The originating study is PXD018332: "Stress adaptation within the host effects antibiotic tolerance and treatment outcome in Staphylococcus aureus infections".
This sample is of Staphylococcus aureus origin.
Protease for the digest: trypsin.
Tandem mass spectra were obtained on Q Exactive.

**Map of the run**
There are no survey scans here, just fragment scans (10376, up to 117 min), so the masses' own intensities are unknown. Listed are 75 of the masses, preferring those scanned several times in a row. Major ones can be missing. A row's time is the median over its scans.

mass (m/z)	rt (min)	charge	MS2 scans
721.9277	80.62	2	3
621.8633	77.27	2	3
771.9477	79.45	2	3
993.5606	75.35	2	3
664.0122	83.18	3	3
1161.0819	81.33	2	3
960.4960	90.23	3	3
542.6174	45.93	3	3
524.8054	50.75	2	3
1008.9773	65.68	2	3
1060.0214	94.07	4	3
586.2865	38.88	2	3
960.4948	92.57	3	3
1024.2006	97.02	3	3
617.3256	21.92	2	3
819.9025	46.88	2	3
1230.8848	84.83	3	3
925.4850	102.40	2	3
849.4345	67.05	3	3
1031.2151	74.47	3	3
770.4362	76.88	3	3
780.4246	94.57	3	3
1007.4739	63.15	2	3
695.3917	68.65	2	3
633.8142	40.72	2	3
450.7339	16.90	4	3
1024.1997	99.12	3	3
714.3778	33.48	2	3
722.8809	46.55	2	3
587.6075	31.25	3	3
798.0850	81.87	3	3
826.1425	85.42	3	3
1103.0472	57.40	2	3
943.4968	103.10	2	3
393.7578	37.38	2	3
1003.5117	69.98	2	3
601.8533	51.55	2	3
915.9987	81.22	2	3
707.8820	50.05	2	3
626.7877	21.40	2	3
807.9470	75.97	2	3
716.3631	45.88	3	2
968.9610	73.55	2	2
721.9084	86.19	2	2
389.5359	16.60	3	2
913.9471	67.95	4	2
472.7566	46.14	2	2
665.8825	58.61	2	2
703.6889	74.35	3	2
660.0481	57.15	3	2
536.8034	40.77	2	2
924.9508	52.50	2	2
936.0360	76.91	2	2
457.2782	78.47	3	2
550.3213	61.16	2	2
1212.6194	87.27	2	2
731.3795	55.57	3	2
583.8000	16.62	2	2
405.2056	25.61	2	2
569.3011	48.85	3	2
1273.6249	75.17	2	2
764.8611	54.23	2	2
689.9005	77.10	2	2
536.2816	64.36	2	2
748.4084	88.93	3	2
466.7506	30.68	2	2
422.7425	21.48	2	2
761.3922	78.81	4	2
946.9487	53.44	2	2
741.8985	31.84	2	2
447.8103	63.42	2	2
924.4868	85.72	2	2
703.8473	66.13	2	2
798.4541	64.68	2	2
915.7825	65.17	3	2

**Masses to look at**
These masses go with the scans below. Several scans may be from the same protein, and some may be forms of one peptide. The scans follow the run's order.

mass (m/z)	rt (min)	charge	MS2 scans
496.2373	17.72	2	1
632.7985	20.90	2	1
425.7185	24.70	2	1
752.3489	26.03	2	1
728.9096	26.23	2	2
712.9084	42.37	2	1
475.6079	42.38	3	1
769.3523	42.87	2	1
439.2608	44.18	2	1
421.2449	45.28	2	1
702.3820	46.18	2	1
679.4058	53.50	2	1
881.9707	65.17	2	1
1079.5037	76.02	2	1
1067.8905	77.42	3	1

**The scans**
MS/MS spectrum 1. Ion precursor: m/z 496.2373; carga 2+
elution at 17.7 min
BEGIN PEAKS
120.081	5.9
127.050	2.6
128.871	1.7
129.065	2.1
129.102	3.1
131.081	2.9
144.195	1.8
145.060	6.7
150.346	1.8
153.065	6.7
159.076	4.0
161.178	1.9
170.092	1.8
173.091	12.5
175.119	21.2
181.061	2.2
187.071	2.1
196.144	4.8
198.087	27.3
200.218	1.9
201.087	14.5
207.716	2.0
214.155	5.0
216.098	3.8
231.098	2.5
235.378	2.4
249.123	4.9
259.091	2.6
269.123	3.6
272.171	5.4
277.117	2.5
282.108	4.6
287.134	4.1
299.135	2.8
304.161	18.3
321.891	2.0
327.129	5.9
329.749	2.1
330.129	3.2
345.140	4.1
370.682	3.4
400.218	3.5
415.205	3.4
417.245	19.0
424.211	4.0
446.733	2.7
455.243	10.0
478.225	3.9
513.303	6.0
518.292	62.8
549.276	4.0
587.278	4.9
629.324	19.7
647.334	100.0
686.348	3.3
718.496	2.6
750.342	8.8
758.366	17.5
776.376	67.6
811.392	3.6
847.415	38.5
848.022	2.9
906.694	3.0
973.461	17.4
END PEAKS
Assignments: 127.050 is b2-H2O+, 131.081 is internal SA-CO, 145.060 is b2+, 159.076 is internal SA, 173.091 is internal AE-CO, 175.119 is y1+, 198.087 is b3-H2O+, 201.087 is internal AE, 216.098 is b3+, 231.098 is internal ET, 259.091 is internal EE, 287.134 is y2-NH3+, 304.161 is y2+, 327.129 is b4-H2O+, 330.129 is internal AEE, 345.140 is b4+, 400.218 is y3-NH3+, 415.205 is y7-H2O++, 417.245 is y3+, 424.211 is y7++, 518.292 is y4+, 629.324 is y5-H2O+, 647.334 is y5+, 758.366 is y6-H2O+, 776.376 is y6+, 847.415 is y7+
Putative IDs:
- GSAEETIER (confidence 99%)
From: Heme oxygenase (staphylobilin-producing) 2 (isdI, Q99X56)

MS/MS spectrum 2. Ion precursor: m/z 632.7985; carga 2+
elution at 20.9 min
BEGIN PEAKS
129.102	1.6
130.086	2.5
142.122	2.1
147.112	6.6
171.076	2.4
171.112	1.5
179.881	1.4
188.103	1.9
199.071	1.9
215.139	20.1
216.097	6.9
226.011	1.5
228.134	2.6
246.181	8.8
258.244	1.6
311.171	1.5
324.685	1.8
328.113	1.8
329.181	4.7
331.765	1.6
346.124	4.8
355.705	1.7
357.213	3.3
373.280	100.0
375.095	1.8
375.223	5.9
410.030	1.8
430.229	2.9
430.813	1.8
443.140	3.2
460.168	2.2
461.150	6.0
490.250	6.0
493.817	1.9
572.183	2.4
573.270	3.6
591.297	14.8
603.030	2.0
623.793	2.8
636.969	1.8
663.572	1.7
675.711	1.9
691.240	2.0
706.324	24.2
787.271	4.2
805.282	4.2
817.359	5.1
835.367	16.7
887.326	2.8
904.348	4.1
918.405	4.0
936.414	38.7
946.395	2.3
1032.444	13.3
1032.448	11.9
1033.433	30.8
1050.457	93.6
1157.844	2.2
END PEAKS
Assignments: 129.102 is y1-H2O+, 130.086 is y1-NH3+, 147.112 is y1+, 188.103 is internal NT-CO, 215.139 is b2+, 216.097 is internal NT, 228.134 is internal LN, 246.181 is y2+, 311.171 is b3-H2O+, 328.113 is internal TED-H2O, 329.181 is b3+, 346.124 is internal TED, 357.213 is y3-H2O+, 375.223 is y3+, 430.229 is b4+, 460.168 is internal NTED, 461.150 is internal EDTD, 490.250 is y4+, 573.270 is y10-H2O++, 591.297 is y5+, 623.793 is p-H2O++, 706.324 is y6+, 817.359 is y7-H2O+, 835.367 is y7+, 918.405 is y8-H2O+, 936.414 is y8+, 1032.448 is y9-H2O+, 1033.433 is y9-NH3+, 1050.457 is y9+
Putative IDs:
- TLNTEDTDEVK (confidence 99%)
From: Heme oxygenase (staphylobilin-producing) 2 (isdI, Q99X56)

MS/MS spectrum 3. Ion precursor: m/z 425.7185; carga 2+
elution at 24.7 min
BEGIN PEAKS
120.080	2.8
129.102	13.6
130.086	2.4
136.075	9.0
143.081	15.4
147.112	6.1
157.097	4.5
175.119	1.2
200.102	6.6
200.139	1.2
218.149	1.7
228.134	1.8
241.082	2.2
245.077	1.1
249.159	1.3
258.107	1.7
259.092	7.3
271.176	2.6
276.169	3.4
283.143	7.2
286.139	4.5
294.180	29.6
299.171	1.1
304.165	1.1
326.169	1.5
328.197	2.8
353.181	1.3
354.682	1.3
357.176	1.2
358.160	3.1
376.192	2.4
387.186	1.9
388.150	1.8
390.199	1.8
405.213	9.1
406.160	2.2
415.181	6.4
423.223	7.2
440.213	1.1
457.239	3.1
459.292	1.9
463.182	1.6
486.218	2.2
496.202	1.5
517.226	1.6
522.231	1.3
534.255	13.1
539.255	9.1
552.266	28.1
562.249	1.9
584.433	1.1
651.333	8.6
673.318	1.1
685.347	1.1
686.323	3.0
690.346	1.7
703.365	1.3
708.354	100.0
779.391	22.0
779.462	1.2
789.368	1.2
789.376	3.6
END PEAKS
Assignments: 120.080 is Imm-F, 129.102 is y1-H2O+, 130.086 is y1-NH3+, 143.081 is b2+, 147.112 is y1+, 157.097 is internal GV, 200.102 is b3+, 228.134 is internal AGV, 241.082 is internal EE-H2O, 259.092 is internal EE, 271.176 is a4+, 276.169 is y2-H2O+, 286.139 is internal GVE, 294.180 is y2+, 299.171 is b4+, 326.169 is y5++, 354.682 is y6++, 357.176 is internal AGVE, 358.160 is internal VEE, 388.150 is internal EEF-H2O, 390.199 is y7++, 405.213 is y3-H2O+, 406.160 is internal EEF, 415.181 is internal GVEE, 423.223 is y3+, 534.255 is y4-H2O+, 552.266 is y4+, 651.333 is y5+, 690.346 is y6-H2O+, 708.354 is y6+, 779.391 is y7+
Putative IDs:
- AAGVEEFK (confidence 99%)
From: Probable transcriptional regulatory protein SAV0669 (SAV0669, P67181)

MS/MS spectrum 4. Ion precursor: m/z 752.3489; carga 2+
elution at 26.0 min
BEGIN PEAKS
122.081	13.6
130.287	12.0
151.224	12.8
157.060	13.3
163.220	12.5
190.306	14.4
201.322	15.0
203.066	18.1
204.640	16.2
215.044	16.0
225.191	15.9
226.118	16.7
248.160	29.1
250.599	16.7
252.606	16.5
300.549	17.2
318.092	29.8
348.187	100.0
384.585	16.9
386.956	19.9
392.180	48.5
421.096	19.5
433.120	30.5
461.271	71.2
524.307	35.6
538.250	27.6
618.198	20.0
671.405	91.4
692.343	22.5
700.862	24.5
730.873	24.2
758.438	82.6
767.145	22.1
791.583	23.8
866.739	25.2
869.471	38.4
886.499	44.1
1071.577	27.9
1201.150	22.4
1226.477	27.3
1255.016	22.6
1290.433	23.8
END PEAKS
Assignments: 203.066 is b2+, 318.092 is b3+, 348.187 is y3+, 433.120 is b4+, 461.271 is y4+, 618.198 is b6+, 671.405 is y6+, 758.438 is y7+, 869.471 is y8-NH3+, 886.499 is y8+, 1071.577 is y10+
Putative IDs:
- SDDDGQQSPILSNK (confidence 99%)
From: Heme oxygenase (staphylobilin-producing) 2 (isdI, Q99X56)

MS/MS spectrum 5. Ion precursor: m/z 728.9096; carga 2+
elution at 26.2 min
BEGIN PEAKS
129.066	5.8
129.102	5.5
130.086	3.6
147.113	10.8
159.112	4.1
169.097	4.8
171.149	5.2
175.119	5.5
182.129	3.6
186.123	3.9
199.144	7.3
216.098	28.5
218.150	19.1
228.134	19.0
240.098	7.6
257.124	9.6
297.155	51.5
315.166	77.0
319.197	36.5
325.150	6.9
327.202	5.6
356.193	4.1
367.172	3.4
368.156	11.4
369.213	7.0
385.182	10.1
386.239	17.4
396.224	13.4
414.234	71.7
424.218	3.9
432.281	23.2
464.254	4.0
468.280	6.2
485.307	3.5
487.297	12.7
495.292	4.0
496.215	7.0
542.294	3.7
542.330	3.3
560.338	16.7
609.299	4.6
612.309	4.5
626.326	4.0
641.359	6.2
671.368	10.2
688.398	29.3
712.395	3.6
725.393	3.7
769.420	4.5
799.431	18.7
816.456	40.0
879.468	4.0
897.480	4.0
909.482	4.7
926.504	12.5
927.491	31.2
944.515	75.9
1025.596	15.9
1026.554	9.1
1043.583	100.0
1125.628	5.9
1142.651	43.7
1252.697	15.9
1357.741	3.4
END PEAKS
Assignments: 129.102 is y1-H2O+, 130.086 is y1-NH3+, 147.113 is y1+, 159.112 is a2+, 169.097 is b2-H2O+, 171.149 is internal VV-CO, 199.144 is internal VV, 216.098 is internal SQ, 218.150 is y2+, 228.134 is internal QV, 257.124 is internal QQ, 297.155 is b3-H2O+, 315.166 is b3+, 319.197 is y3+, 327.202 is internal QVV, 356.193 is internal VQQ, 385.182 is internal QQQ, 386.239 is a4+, 396.224 is b4-H2O+, 414.234 is b4+, 432.281 is y4+, 495.292 is b5-H2O+, 542.330 is y5-H2O+, 560.338 is y5+, 641.359 is b6+, 671.368 is y6-NH3+, 688.398 is y6+, 769.420 is b7+, 799.431 is y7-NH3+, 816.456 is y7+, 879.468 is b8-H2O+, 897.480 is b8+, 926.504 is y8-H2O+, 927.491 is y8-NH3+, 944.515 is y8+, 1026.554 is y9-NH3+, 1043.583 is y9+, 1125.628 is y10-NH3+, 1142.651 is y10+, 1252.697 is y11-H2O+, 1357.741 is y12+
Putative IDs:
- VSQVVQQQQLTAK (confidence 99%)
From: 5'-methylthioadenosine/S-adenosylhomocysteine nucleosidase (mtnN, Q99TQ0)

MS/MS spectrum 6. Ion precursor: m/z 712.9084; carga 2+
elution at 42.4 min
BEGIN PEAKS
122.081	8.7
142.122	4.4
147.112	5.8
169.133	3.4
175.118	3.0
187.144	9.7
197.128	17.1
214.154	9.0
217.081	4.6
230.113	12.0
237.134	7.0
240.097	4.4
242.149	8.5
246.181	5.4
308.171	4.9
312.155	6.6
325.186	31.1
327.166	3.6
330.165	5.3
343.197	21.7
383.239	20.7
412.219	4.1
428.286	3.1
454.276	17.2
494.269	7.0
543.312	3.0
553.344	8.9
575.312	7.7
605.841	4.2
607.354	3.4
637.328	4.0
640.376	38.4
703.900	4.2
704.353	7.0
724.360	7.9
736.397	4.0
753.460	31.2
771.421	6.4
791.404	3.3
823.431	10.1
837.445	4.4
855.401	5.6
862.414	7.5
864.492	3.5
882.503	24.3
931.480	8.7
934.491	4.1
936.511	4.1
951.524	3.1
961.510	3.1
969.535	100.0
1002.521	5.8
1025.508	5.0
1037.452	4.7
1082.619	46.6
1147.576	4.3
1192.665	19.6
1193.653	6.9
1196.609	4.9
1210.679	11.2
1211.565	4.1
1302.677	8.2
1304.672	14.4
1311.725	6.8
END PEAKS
Assignments: 147.112 is y1+, 187.144 is a2+, 197.128 is b2-H2O+, 214.154 is internal QL-CO, 217.081 is internal SE, 230.113 is internal TQ, 237.134 is internal HV, 242.149 is internal QL, 246.181 is y2+, 308.171 is internal VAH, 312.155 is internal LSE-H2O, 325.186 is b3-H2O+, 330.165 is internal LSE, 343.197 is b3+, 383.239 is y3+, 454.276 is y4+, 543.312 is b5+, 553.344 is y5+, 605.841 is y11++, 640.376 is y6+, 703.900 is p-H2O++, 753.460 is y7+, 864.492 is y8-H2O+, 882.503 is y8+, 951.524 is y9-H2O+, 969.535 is y9+, 1082.619 is y10+, 1192.665 is y11-H2O+, 1193.653 is y11-NH3+, 1210.679 is y11+, 1311.725 is y12+
Putative IDs:
- LTQLSEISVAHVK (confidence 99%)
From: 5'-methylthioadenosine/S-adenosylhomocysteine nucleosidase (mtnN, Q99TQ0)

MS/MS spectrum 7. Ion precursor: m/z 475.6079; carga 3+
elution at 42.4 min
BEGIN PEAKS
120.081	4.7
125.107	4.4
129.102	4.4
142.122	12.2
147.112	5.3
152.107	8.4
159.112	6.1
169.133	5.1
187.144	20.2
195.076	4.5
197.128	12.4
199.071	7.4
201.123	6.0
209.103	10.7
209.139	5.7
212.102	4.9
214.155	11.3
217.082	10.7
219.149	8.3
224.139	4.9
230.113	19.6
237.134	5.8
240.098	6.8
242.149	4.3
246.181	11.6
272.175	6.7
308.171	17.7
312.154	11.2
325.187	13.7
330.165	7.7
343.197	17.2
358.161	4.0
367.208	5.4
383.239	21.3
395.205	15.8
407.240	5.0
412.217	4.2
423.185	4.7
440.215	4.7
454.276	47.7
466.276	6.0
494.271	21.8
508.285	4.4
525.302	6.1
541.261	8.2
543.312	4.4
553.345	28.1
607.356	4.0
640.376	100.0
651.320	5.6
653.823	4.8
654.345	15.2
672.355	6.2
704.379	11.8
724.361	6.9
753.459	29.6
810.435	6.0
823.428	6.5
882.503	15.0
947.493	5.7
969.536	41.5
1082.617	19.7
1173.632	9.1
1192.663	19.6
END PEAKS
Same neutral mass as scan 6, in a different charge state and at about the same time. Shared peaks include scan 6's y3+, y4+, y5+, y6+, y7+, y8+, y9+ and y10+.
Assignments: 129.102 is y1-H2O+, 147.112 is y1+, 187.144 is a2+, 197.128 is b2-H2O+, 199.071 is internal SE-H2O, 201.123 is internal LS, 209.103 is internal AH, 209.139 is internal HV-CO, 212.102 is internal TQ-H2O, 214.155 is internal QL-CO, 217.082 is internal SE, 230.113 is internal TQ, 237.134 is internal HV, 242.149 is internal QL, 246.181 is y2+, 308.171 is internal VAH, 312.154 is internal LSE-H2O, 325.187 is b3-H2O+, 330.165 is internal LSE, 343.197 is b3+, 383.239 is y3+, 395.205 is internal SVAH, 407.240 is internal VAHV, 454.276 is y4+, 525.302 is b5-H2O+, 543.312 is b5+, 553.345 is y5+, 640.376 is y6+, 654.345 is b6-H2O+, 672.355 is b6+, 753.459 is y7+, 882.503 is y8+, 969.536 is y9+, 1082.617 is y10+, 1192.663 is y11-H2O+
Putative IDs:
- LTQLSEISVAHVK (confidence 99%)
From: 5'-methylthioadenosine/S-adenosylhomocysteine nucleosidase (mtnN, Q99TQ0)

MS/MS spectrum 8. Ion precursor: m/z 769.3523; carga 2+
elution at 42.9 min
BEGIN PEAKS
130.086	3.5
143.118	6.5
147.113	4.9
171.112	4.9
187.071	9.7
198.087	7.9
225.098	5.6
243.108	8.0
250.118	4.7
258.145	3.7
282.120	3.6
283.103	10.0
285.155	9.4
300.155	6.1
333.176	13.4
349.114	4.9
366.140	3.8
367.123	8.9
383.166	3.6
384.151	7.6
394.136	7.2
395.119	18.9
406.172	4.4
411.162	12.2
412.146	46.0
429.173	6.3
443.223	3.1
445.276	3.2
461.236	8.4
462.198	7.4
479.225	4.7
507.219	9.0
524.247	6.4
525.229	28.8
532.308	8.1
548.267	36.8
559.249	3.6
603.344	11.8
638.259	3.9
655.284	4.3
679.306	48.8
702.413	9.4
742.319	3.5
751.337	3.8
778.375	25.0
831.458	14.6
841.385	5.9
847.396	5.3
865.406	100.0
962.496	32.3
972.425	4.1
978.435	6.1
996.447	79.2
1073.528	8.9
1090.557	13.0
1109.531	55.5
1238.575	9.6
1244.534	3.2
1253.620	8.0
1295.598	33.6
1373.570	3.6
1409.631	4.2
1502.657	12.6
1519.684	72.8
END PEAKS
Assignments: 130.086 is y1-NH3+, 147.113 is y1+, 187.071 is internal GE, 225.098 is b2-H2O+, 243.108 is b2+, 258.145 is y2-H2O+, 282.120 is b3-H2O+, 283.103 is b3-NH3+, 300.155 is internal GEL, 333.176 is y3+, 411.162 is b4-H2O+, 412.146 is b4-NH3+, 429.173 is b4+, 443.223 is y4-H2O+, 461.236 is y4+, 524.247 is b5-H2O+, 525.229 is b5-NH3+, 548.267 is y5+, 655.284 is b6-H2O+, 679.306 is y6+, 742.319 is b7-H2O+, 778.375 is y7+, 841.385 is b8-H2O+, 847.396 is y8-H2O+, 865.406 is y8+, 972.425 is b9-H2O+, 978.435 is y9-H2O+, 996.447 is y9+, 1109.531 is y10+, 1238.575 is y11+, 1244.534 is b12-H2O+, 1295.598 is y12+, 1373.570 is b13-H2O+, 1409.631 is y13+
Putative IDs:
- QNGELMSVMSQGEK (confidence 99%)
From: Transposase (NCTC6133_03326, A0A380DWX2)

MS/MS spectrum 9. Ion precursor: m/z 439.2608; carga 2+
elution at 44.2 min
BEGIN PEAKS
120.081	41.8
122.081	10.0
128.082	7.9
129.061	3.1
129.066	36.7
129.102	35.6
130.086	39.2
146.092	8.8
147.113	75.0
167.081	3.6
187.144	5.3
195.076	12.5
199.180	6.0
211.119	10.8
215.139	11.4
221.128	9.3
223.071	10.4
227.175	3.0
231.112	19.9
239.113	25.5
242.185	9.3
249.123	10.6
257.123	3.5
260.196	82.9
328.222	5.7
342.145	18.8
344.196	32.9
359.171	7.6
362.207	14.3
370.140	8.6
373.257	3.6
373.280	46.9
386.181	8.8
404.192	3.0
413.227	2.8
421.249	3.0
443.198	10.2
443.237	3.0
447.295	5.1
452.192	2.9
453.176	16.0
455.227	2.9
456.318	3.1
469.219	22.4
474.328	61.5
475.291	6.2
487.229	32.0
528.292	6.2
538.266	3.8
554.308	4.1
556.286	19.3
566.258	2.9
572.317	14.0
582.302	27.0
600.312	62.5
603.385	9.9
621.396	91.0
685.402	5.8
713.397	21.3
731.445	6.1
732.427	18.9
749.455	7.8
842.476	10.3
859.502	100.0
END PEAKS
Assignments: 120.081 is Imm-F, 129.102 is y1-H2O+, 130.086 is y1-NH3+, 147.113 is y1+, 187.144 is internal TL-CO, 199.180 is internal LL-CO, 215.139 is internal TL, 221.128 is internal FT-CO, 227.175 is internal LL, 231.112 is internal FT-H2O, 239.113 is b2-H2O+, 242.185 is y2-H2O+, 249.123 is internal FT, 257.123 is b2+, 260.196 is y2+, 328.222 is internal TLL, 344.196 is internal FTL-H2O, 362.207 is internal FTL, 373.280 is y3+, 386.181 is b3-H2O+, 404.192 is b3+, 456.318 is y4-H2O+, 474.328 is y4+, 475.291 is internal FTLL, 487.229 is b4-H2O+, 600.312 is b5-H2O+, 603.385 is y5-H2O+, 621.396 is y5+, 713.397 is b6-H2O+, 731.445 is y6-H2O+, 732.427 is y6-NH3+, 749.455 is y6+
Putative IDs:
- QQFTLLK (confidence 99%)
From: Putative hemin import ATP-binding protein HrtA (G0X55_06990, A0A6G4QMP6)

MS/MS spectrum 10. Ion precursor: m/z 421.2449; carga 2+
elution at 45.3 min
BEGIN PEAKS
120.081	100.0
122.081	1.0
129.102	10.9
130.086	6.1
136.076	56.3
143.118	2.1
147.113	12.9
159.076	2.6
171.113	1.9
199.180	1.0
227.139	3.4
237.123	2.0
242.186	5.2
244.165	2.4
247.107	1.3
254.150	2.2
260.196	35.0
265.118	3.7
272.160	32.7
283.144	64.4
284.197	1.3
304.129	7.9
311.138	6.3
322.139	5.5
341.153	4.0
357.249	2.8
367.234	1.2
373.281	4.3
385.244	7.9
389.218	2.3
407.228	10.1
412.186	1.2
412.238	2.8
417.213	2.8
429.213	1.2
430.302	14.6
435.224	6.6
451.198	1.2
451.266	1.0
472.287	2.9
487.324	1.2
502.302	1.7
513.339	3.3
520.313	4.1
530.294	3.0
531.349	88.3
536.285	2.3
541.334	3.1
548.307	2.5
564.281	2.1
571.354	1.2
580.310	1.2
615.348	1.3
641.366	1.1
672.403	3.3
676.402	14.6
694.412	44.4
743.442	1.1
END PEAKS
Assignments: 120.081 is Imm-F, 129.102 is y1-H2O+, 130.086 is y1-NH3+, 136.076 is Imm-Y, 143.118 is internal GI-CO, 147.113 is y1+, 159.076 is internal TG, 171.113 is internal GI, 237.123 is internal YT-CO, 242.186 is y2-H2O+, 247.107 is internal YT-H2O, 254.150 is internal TGI-H2O, 260.196 is y2+, 265.118 is internal YT, 272.160 is internal TGI, 283.144 is a2+, 284.197 is internal GIL, 304.129 is internal YTG-H2O, 311.138 is b2+, 322.139 is internal YTG, 373.281 is y3+, 385.244 is internal TGIL, 412.186 is b3+, 412.238 is p-H2O++, 430.302 is y4+, 435.224 is internal YTGI, 451.198 is b4-H2O+, 513.339 is y5-H2O+, 531.349 is y5+, 564.281 is b5-H2O+, 676.402 is y6-H2O+, 694.412 is y6+
Putative IDs:
- FYTGILK (confidence 99%)
From: 5'-methylthioadenosine/S-adenosylhomocysteine nucleosidase (mtnN, Q99TQ0)

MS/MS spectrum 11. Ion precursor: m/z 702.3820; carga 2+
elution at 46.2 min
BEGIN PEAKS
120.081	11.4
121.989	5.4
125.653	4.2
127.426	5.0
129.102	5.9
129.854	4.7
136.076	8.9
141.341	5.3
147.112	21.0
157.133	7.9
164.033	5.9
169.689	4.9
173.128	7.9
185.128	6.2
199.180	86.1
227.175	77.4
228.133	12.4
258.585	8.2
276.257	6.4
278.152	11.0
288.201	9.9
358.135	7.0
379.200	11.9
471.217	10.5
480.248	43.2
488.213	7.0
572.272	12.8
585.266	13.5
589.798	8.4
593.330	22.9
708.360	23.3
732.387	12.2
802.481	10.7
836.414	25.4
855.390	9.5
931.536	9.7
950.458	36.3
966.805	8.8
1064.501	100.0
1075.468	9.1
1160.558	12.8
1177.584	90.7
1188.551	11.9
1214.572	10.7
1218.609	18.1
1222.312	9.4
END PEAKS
Assignments: 129.102 is y1-H2O+, 147.112 is y1+, 199.180 is a2+, 227.175 is b2+, 228.133 is internal IN, 278.152 is y2+, 358.135 is internal NQD, 379.200 is y3+, 471.217 is internal NQDI, 480.248 is y4+, 593.330 is y5+, 708.360 is y6+, 836.414 is y7+, 950.458 is y8+, 1064.501 is y9+, 1160.558 is y10-NH3+, 1177.584 is y10+
Putative IDs:
- ILINNQDITTMK (confidence 99%)
From: Putative hemin import ATP-binding protein HrtA (G0X55_06990, A0A6G4QMP6)

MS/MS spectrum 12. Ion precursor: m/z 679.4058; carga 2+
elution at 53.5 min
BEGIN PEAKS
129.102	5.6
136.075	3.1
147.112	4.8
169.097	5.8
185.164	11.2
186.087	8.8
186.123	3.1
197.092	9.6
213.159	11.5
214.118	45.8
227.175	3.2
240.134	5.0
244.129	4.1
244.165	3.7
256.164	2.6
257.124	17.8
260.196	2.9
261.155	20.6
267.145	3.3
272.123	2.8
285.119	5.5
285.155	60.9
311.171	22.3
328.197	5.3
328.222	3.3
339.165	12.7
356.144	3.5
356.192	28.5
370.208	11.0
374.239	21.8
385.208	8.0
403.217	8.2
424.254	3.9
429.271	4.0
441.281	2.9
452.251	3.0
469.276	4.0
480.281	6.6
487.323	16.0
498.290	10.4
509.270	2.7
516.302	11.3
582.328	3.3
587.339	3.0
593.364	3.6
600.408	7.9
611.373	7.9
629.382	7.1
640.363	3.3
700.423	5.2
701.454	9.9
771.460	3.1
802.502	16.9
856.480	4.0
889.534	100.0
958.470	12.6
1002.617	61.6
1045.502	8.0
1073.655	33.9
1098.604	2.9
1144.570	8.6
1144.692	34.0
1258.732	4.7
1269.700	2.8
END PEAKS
Assignments: 129.102 is y1-H2O+, 147.112 is y1+, 186.087 is internal NA, 186.123 is a2+, 197.092 is b2-NH3+, 214.118 is b2+, 227.175 is internal LL, 244.129 is y2-NH3+, 256.164 is internal AAI, 257.124 is internal NAA, 261.155 is y2+, 267.145 is b3-H2O+, 285.155 is b3+, 328.197 is a4+, 328.222 is internal TLL, 339.165 is b4-NH3+, 356.192 is b4+, 370.208 is internal NAAI, 374.239 is y3+, 403.217 is internal ISTT, 429.271 is internal TTLL, 441.281 is a5+, 452.251 is b5-NH3+, 469.276 is b5+, 487.323 is y4+, 600.408 is y5+, 701.454 is y6+, 802.502 is y7+, 889.534 is y8+, 1002.617 is y9+, 1073.655 is y10+, 1144.692 is y11+, 1258.732 is y12+
Putative IDs:
- VNAAISTTLLINK (confidence 99%)
From: 5'-methylthioadenosine/S-adenosylhomocysteine nucleosidase (mtnN, Q99TQ0)

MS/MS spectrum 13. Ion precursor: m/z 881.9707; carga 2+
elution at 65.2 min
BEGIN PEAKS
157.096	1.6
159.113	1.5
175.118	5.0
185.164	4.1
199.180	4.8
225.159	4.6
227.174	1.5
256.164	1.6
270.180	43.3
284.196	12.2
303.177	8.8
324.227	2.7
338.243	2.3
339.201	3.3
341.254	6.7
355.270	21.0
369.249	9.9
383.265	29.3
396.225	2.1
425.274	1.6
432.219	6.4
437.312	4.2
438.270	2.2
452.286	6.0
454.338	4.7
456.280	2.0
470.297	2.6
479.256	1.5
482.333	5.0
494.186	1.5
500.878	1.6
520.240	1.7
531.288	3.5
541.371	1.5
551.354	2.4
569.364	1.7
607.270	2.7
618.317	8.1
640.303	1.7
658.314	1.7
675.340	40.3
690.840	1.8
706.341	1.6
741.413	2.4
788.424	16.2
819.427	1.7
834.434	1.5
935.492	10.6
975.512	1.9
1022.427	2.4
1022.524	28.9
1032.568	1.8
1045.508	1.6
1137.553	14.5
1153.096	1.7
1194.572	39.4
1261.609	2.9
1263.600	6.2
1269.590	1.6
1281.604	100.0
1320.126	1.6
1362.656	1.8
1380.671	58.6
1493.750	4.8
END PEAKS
Assignments: 157.096 is b2+, 175.118 is y1+, 199.180 is internal LI-CO, 227.174 is internal LI, 270.180 is b3+, 284.196 is internal GLI, 303.177 is y2+, 355.270 is a4+, 383.265 is b4+, 432.219 is y3+, 454.338 is a5+, 482.333 is b5+, 531.288 is y4+, 541.371 is a6+, 551.354 is b6-H2O+, 569.364 is b6+, 618.317 is y5+, 658.314 is y6-NH3+, 675.340 is y6+, 690.840 is y13++, 741.413 is b8+, 788.424 is y7+, 935.492 is y8+, 975.512 is b10+, 1022.524 is y9+, 1137.553 is y10+, 1194.572 is y11+, 1263.600 is y12-H2O+, 1281.604 is y12+, 1362.656 is y13-H2O+, 1380.671 is y13+, 1493.750 is y14+
Putative IDs:
- VGLIVSGDSFIGSVEQR (confidence 99%)
From: 5'-methylthioadenosine/S-adenosylhomocysteine nucleosidase (mtnN, Q99TQ0)

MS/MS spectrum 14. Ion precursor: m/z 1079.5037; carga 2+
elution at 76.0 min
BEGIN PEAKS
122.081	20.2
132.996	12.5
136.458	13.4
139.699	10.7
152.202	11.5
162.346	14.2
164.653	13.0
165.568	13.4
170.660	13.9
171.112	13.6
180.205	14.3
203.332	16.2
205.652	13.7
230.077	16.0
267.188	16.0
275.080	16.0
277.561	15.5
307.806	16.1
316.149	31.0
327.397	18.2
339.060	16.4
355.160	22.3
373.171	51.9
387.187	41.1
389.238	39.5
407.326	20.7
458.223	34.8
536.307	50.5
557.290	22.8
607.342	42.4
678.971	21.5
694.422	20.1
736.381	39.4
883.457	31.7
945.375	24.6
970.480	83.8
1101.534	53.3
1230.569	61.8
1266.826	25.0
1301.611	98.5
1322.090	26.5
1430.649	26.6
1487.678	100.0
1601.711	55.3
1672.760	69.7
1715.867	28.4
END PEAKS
Assignments: 171.112 is b2+, 316.149 is internal SDL, 355.160 is b4-H2O+, 373.171 is b4+, 387.187 is internal SDLA, 389.238 is y3+, 536.307 is y4+, 557.290 is b6+, 607.342 is y5+, 736.381 is y6+, 883.457 is y7+, 970.480 is y8+, 1101.534 is y9+, 1230.569 is y10+, 1301.611 is y11+, 1430.649 is y12+, 1487.678 is y13+, 1601.711 is y14+, 1672.760 is y15+
Putative IDs:
- AVSDLANGEAEMSFEAFLEK (confidence 99%)
From: 5'-methylthioadenosine/S-adenosylhomocysteine nucleosidase (mtnN, Q99TQ0)

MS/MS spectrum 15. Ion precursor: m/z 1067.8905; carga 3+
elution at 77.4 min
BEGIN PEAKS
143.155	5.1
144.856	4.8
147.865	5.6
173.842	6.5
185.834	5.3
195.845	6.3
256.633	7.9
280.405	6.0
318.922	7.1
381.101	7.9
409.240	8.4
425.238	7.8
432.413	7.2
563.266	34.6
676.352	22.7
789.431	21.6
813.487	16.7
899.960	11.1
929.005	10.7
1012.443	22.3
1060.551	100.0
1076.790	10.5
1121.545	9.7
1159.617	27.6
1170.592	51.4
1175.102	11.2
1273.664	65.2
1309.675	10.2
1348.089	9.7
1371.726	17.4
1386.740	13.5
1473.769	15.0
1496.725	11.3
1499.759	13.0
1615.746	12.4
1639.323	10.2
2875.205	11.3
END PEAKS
Assignments: 425.238 is internal PDVI, 563.266 is y5+, 676.352 is y6+, 789.431 is y7+, 813.487 is b7+, 1060.551 is y10+, 1159.617 is y11+, 1273.664 is y12+, 1371.726 is b14+, 1386.740 is y13+, 1473.769 is y14+
Putative IDs:
- FKPDVIINTGSAGALDESLNVGDVLISDDVK (confidence 45%)
- FKPDVIINTGSAGALDESLNVGDVIISDDVK (confidence 45%)
The sequence fits with Ile and with Leu.
From: 5'-methylthioadenosine/S-adenosylhomocysteine nucleosidase (mtnN, Q99TQ0)

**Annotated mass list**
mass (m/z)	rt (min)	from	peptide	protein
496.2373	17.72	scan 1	GSAEETIER	isdI
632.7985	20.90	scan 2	TLNTEDTDEVK	isdI
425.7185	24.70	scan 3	AAGVEEFK	SAV0669
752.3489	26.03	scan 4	SDDDGQQSPILSNK	isdI
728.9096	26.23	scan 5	VSQVVQQQQLTAK	mtnN
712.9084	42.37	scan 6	LTQLSEISVAHVK	mtnN
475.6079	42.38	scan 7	LTQLSEISVAHVK	mtnN
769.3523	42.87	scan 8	QNGELMSVMSQGEK	Transposase (A0A380DWX2)
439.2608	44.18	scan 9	QQFTLLK	Putative hemin import ATP-binding protein HrtA (A0A6G4QMP6)
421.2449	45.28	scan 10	FYTGILK	mtnN
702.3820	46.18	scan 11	ILINNQDITTMK	Putative hemin import ATP-binding protein HrtA (A0A6G4QMP6)
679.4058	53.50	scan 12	VNAAISTTLLINK	mtnN
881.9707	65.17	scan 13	VGLIVSGDSFIGSVEQR	mtnN
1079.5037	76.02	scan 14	AVSDLANGEAEMSFEAFLEK	mtnN
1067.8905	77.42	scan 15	FKPDVIINTGSAGALDESLNVGDVLISDDVK (I or L uncertain)	mtnN

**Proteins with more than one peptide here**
- Scans 1, 2 and 4: 3 peptides of Heme oxygenase (staphylobilin-producing) 2 (isdI, Q99X56). These scans cover residues 13-21, 42-52 and 83-96 of its 108 residues.
- Scans 5, 6, 7, 10, 12, 13, 14 and 15: 7 peptides of 5'-methylthioadenosine/S-adenosylhomocysteine nucleosidase (mtnN, Q99TQ0). These scans cover residues 19-38, 52-95, 128-157 and 193-212 of its 228 residues.
- Scans 9 and 11: 2 peptides of Putative hemin import ATP-binding protein HrtA (G0X55_06990, A0A6G4QMP6). These scans cover residues 62-73 and 102-108 of its 225 residues.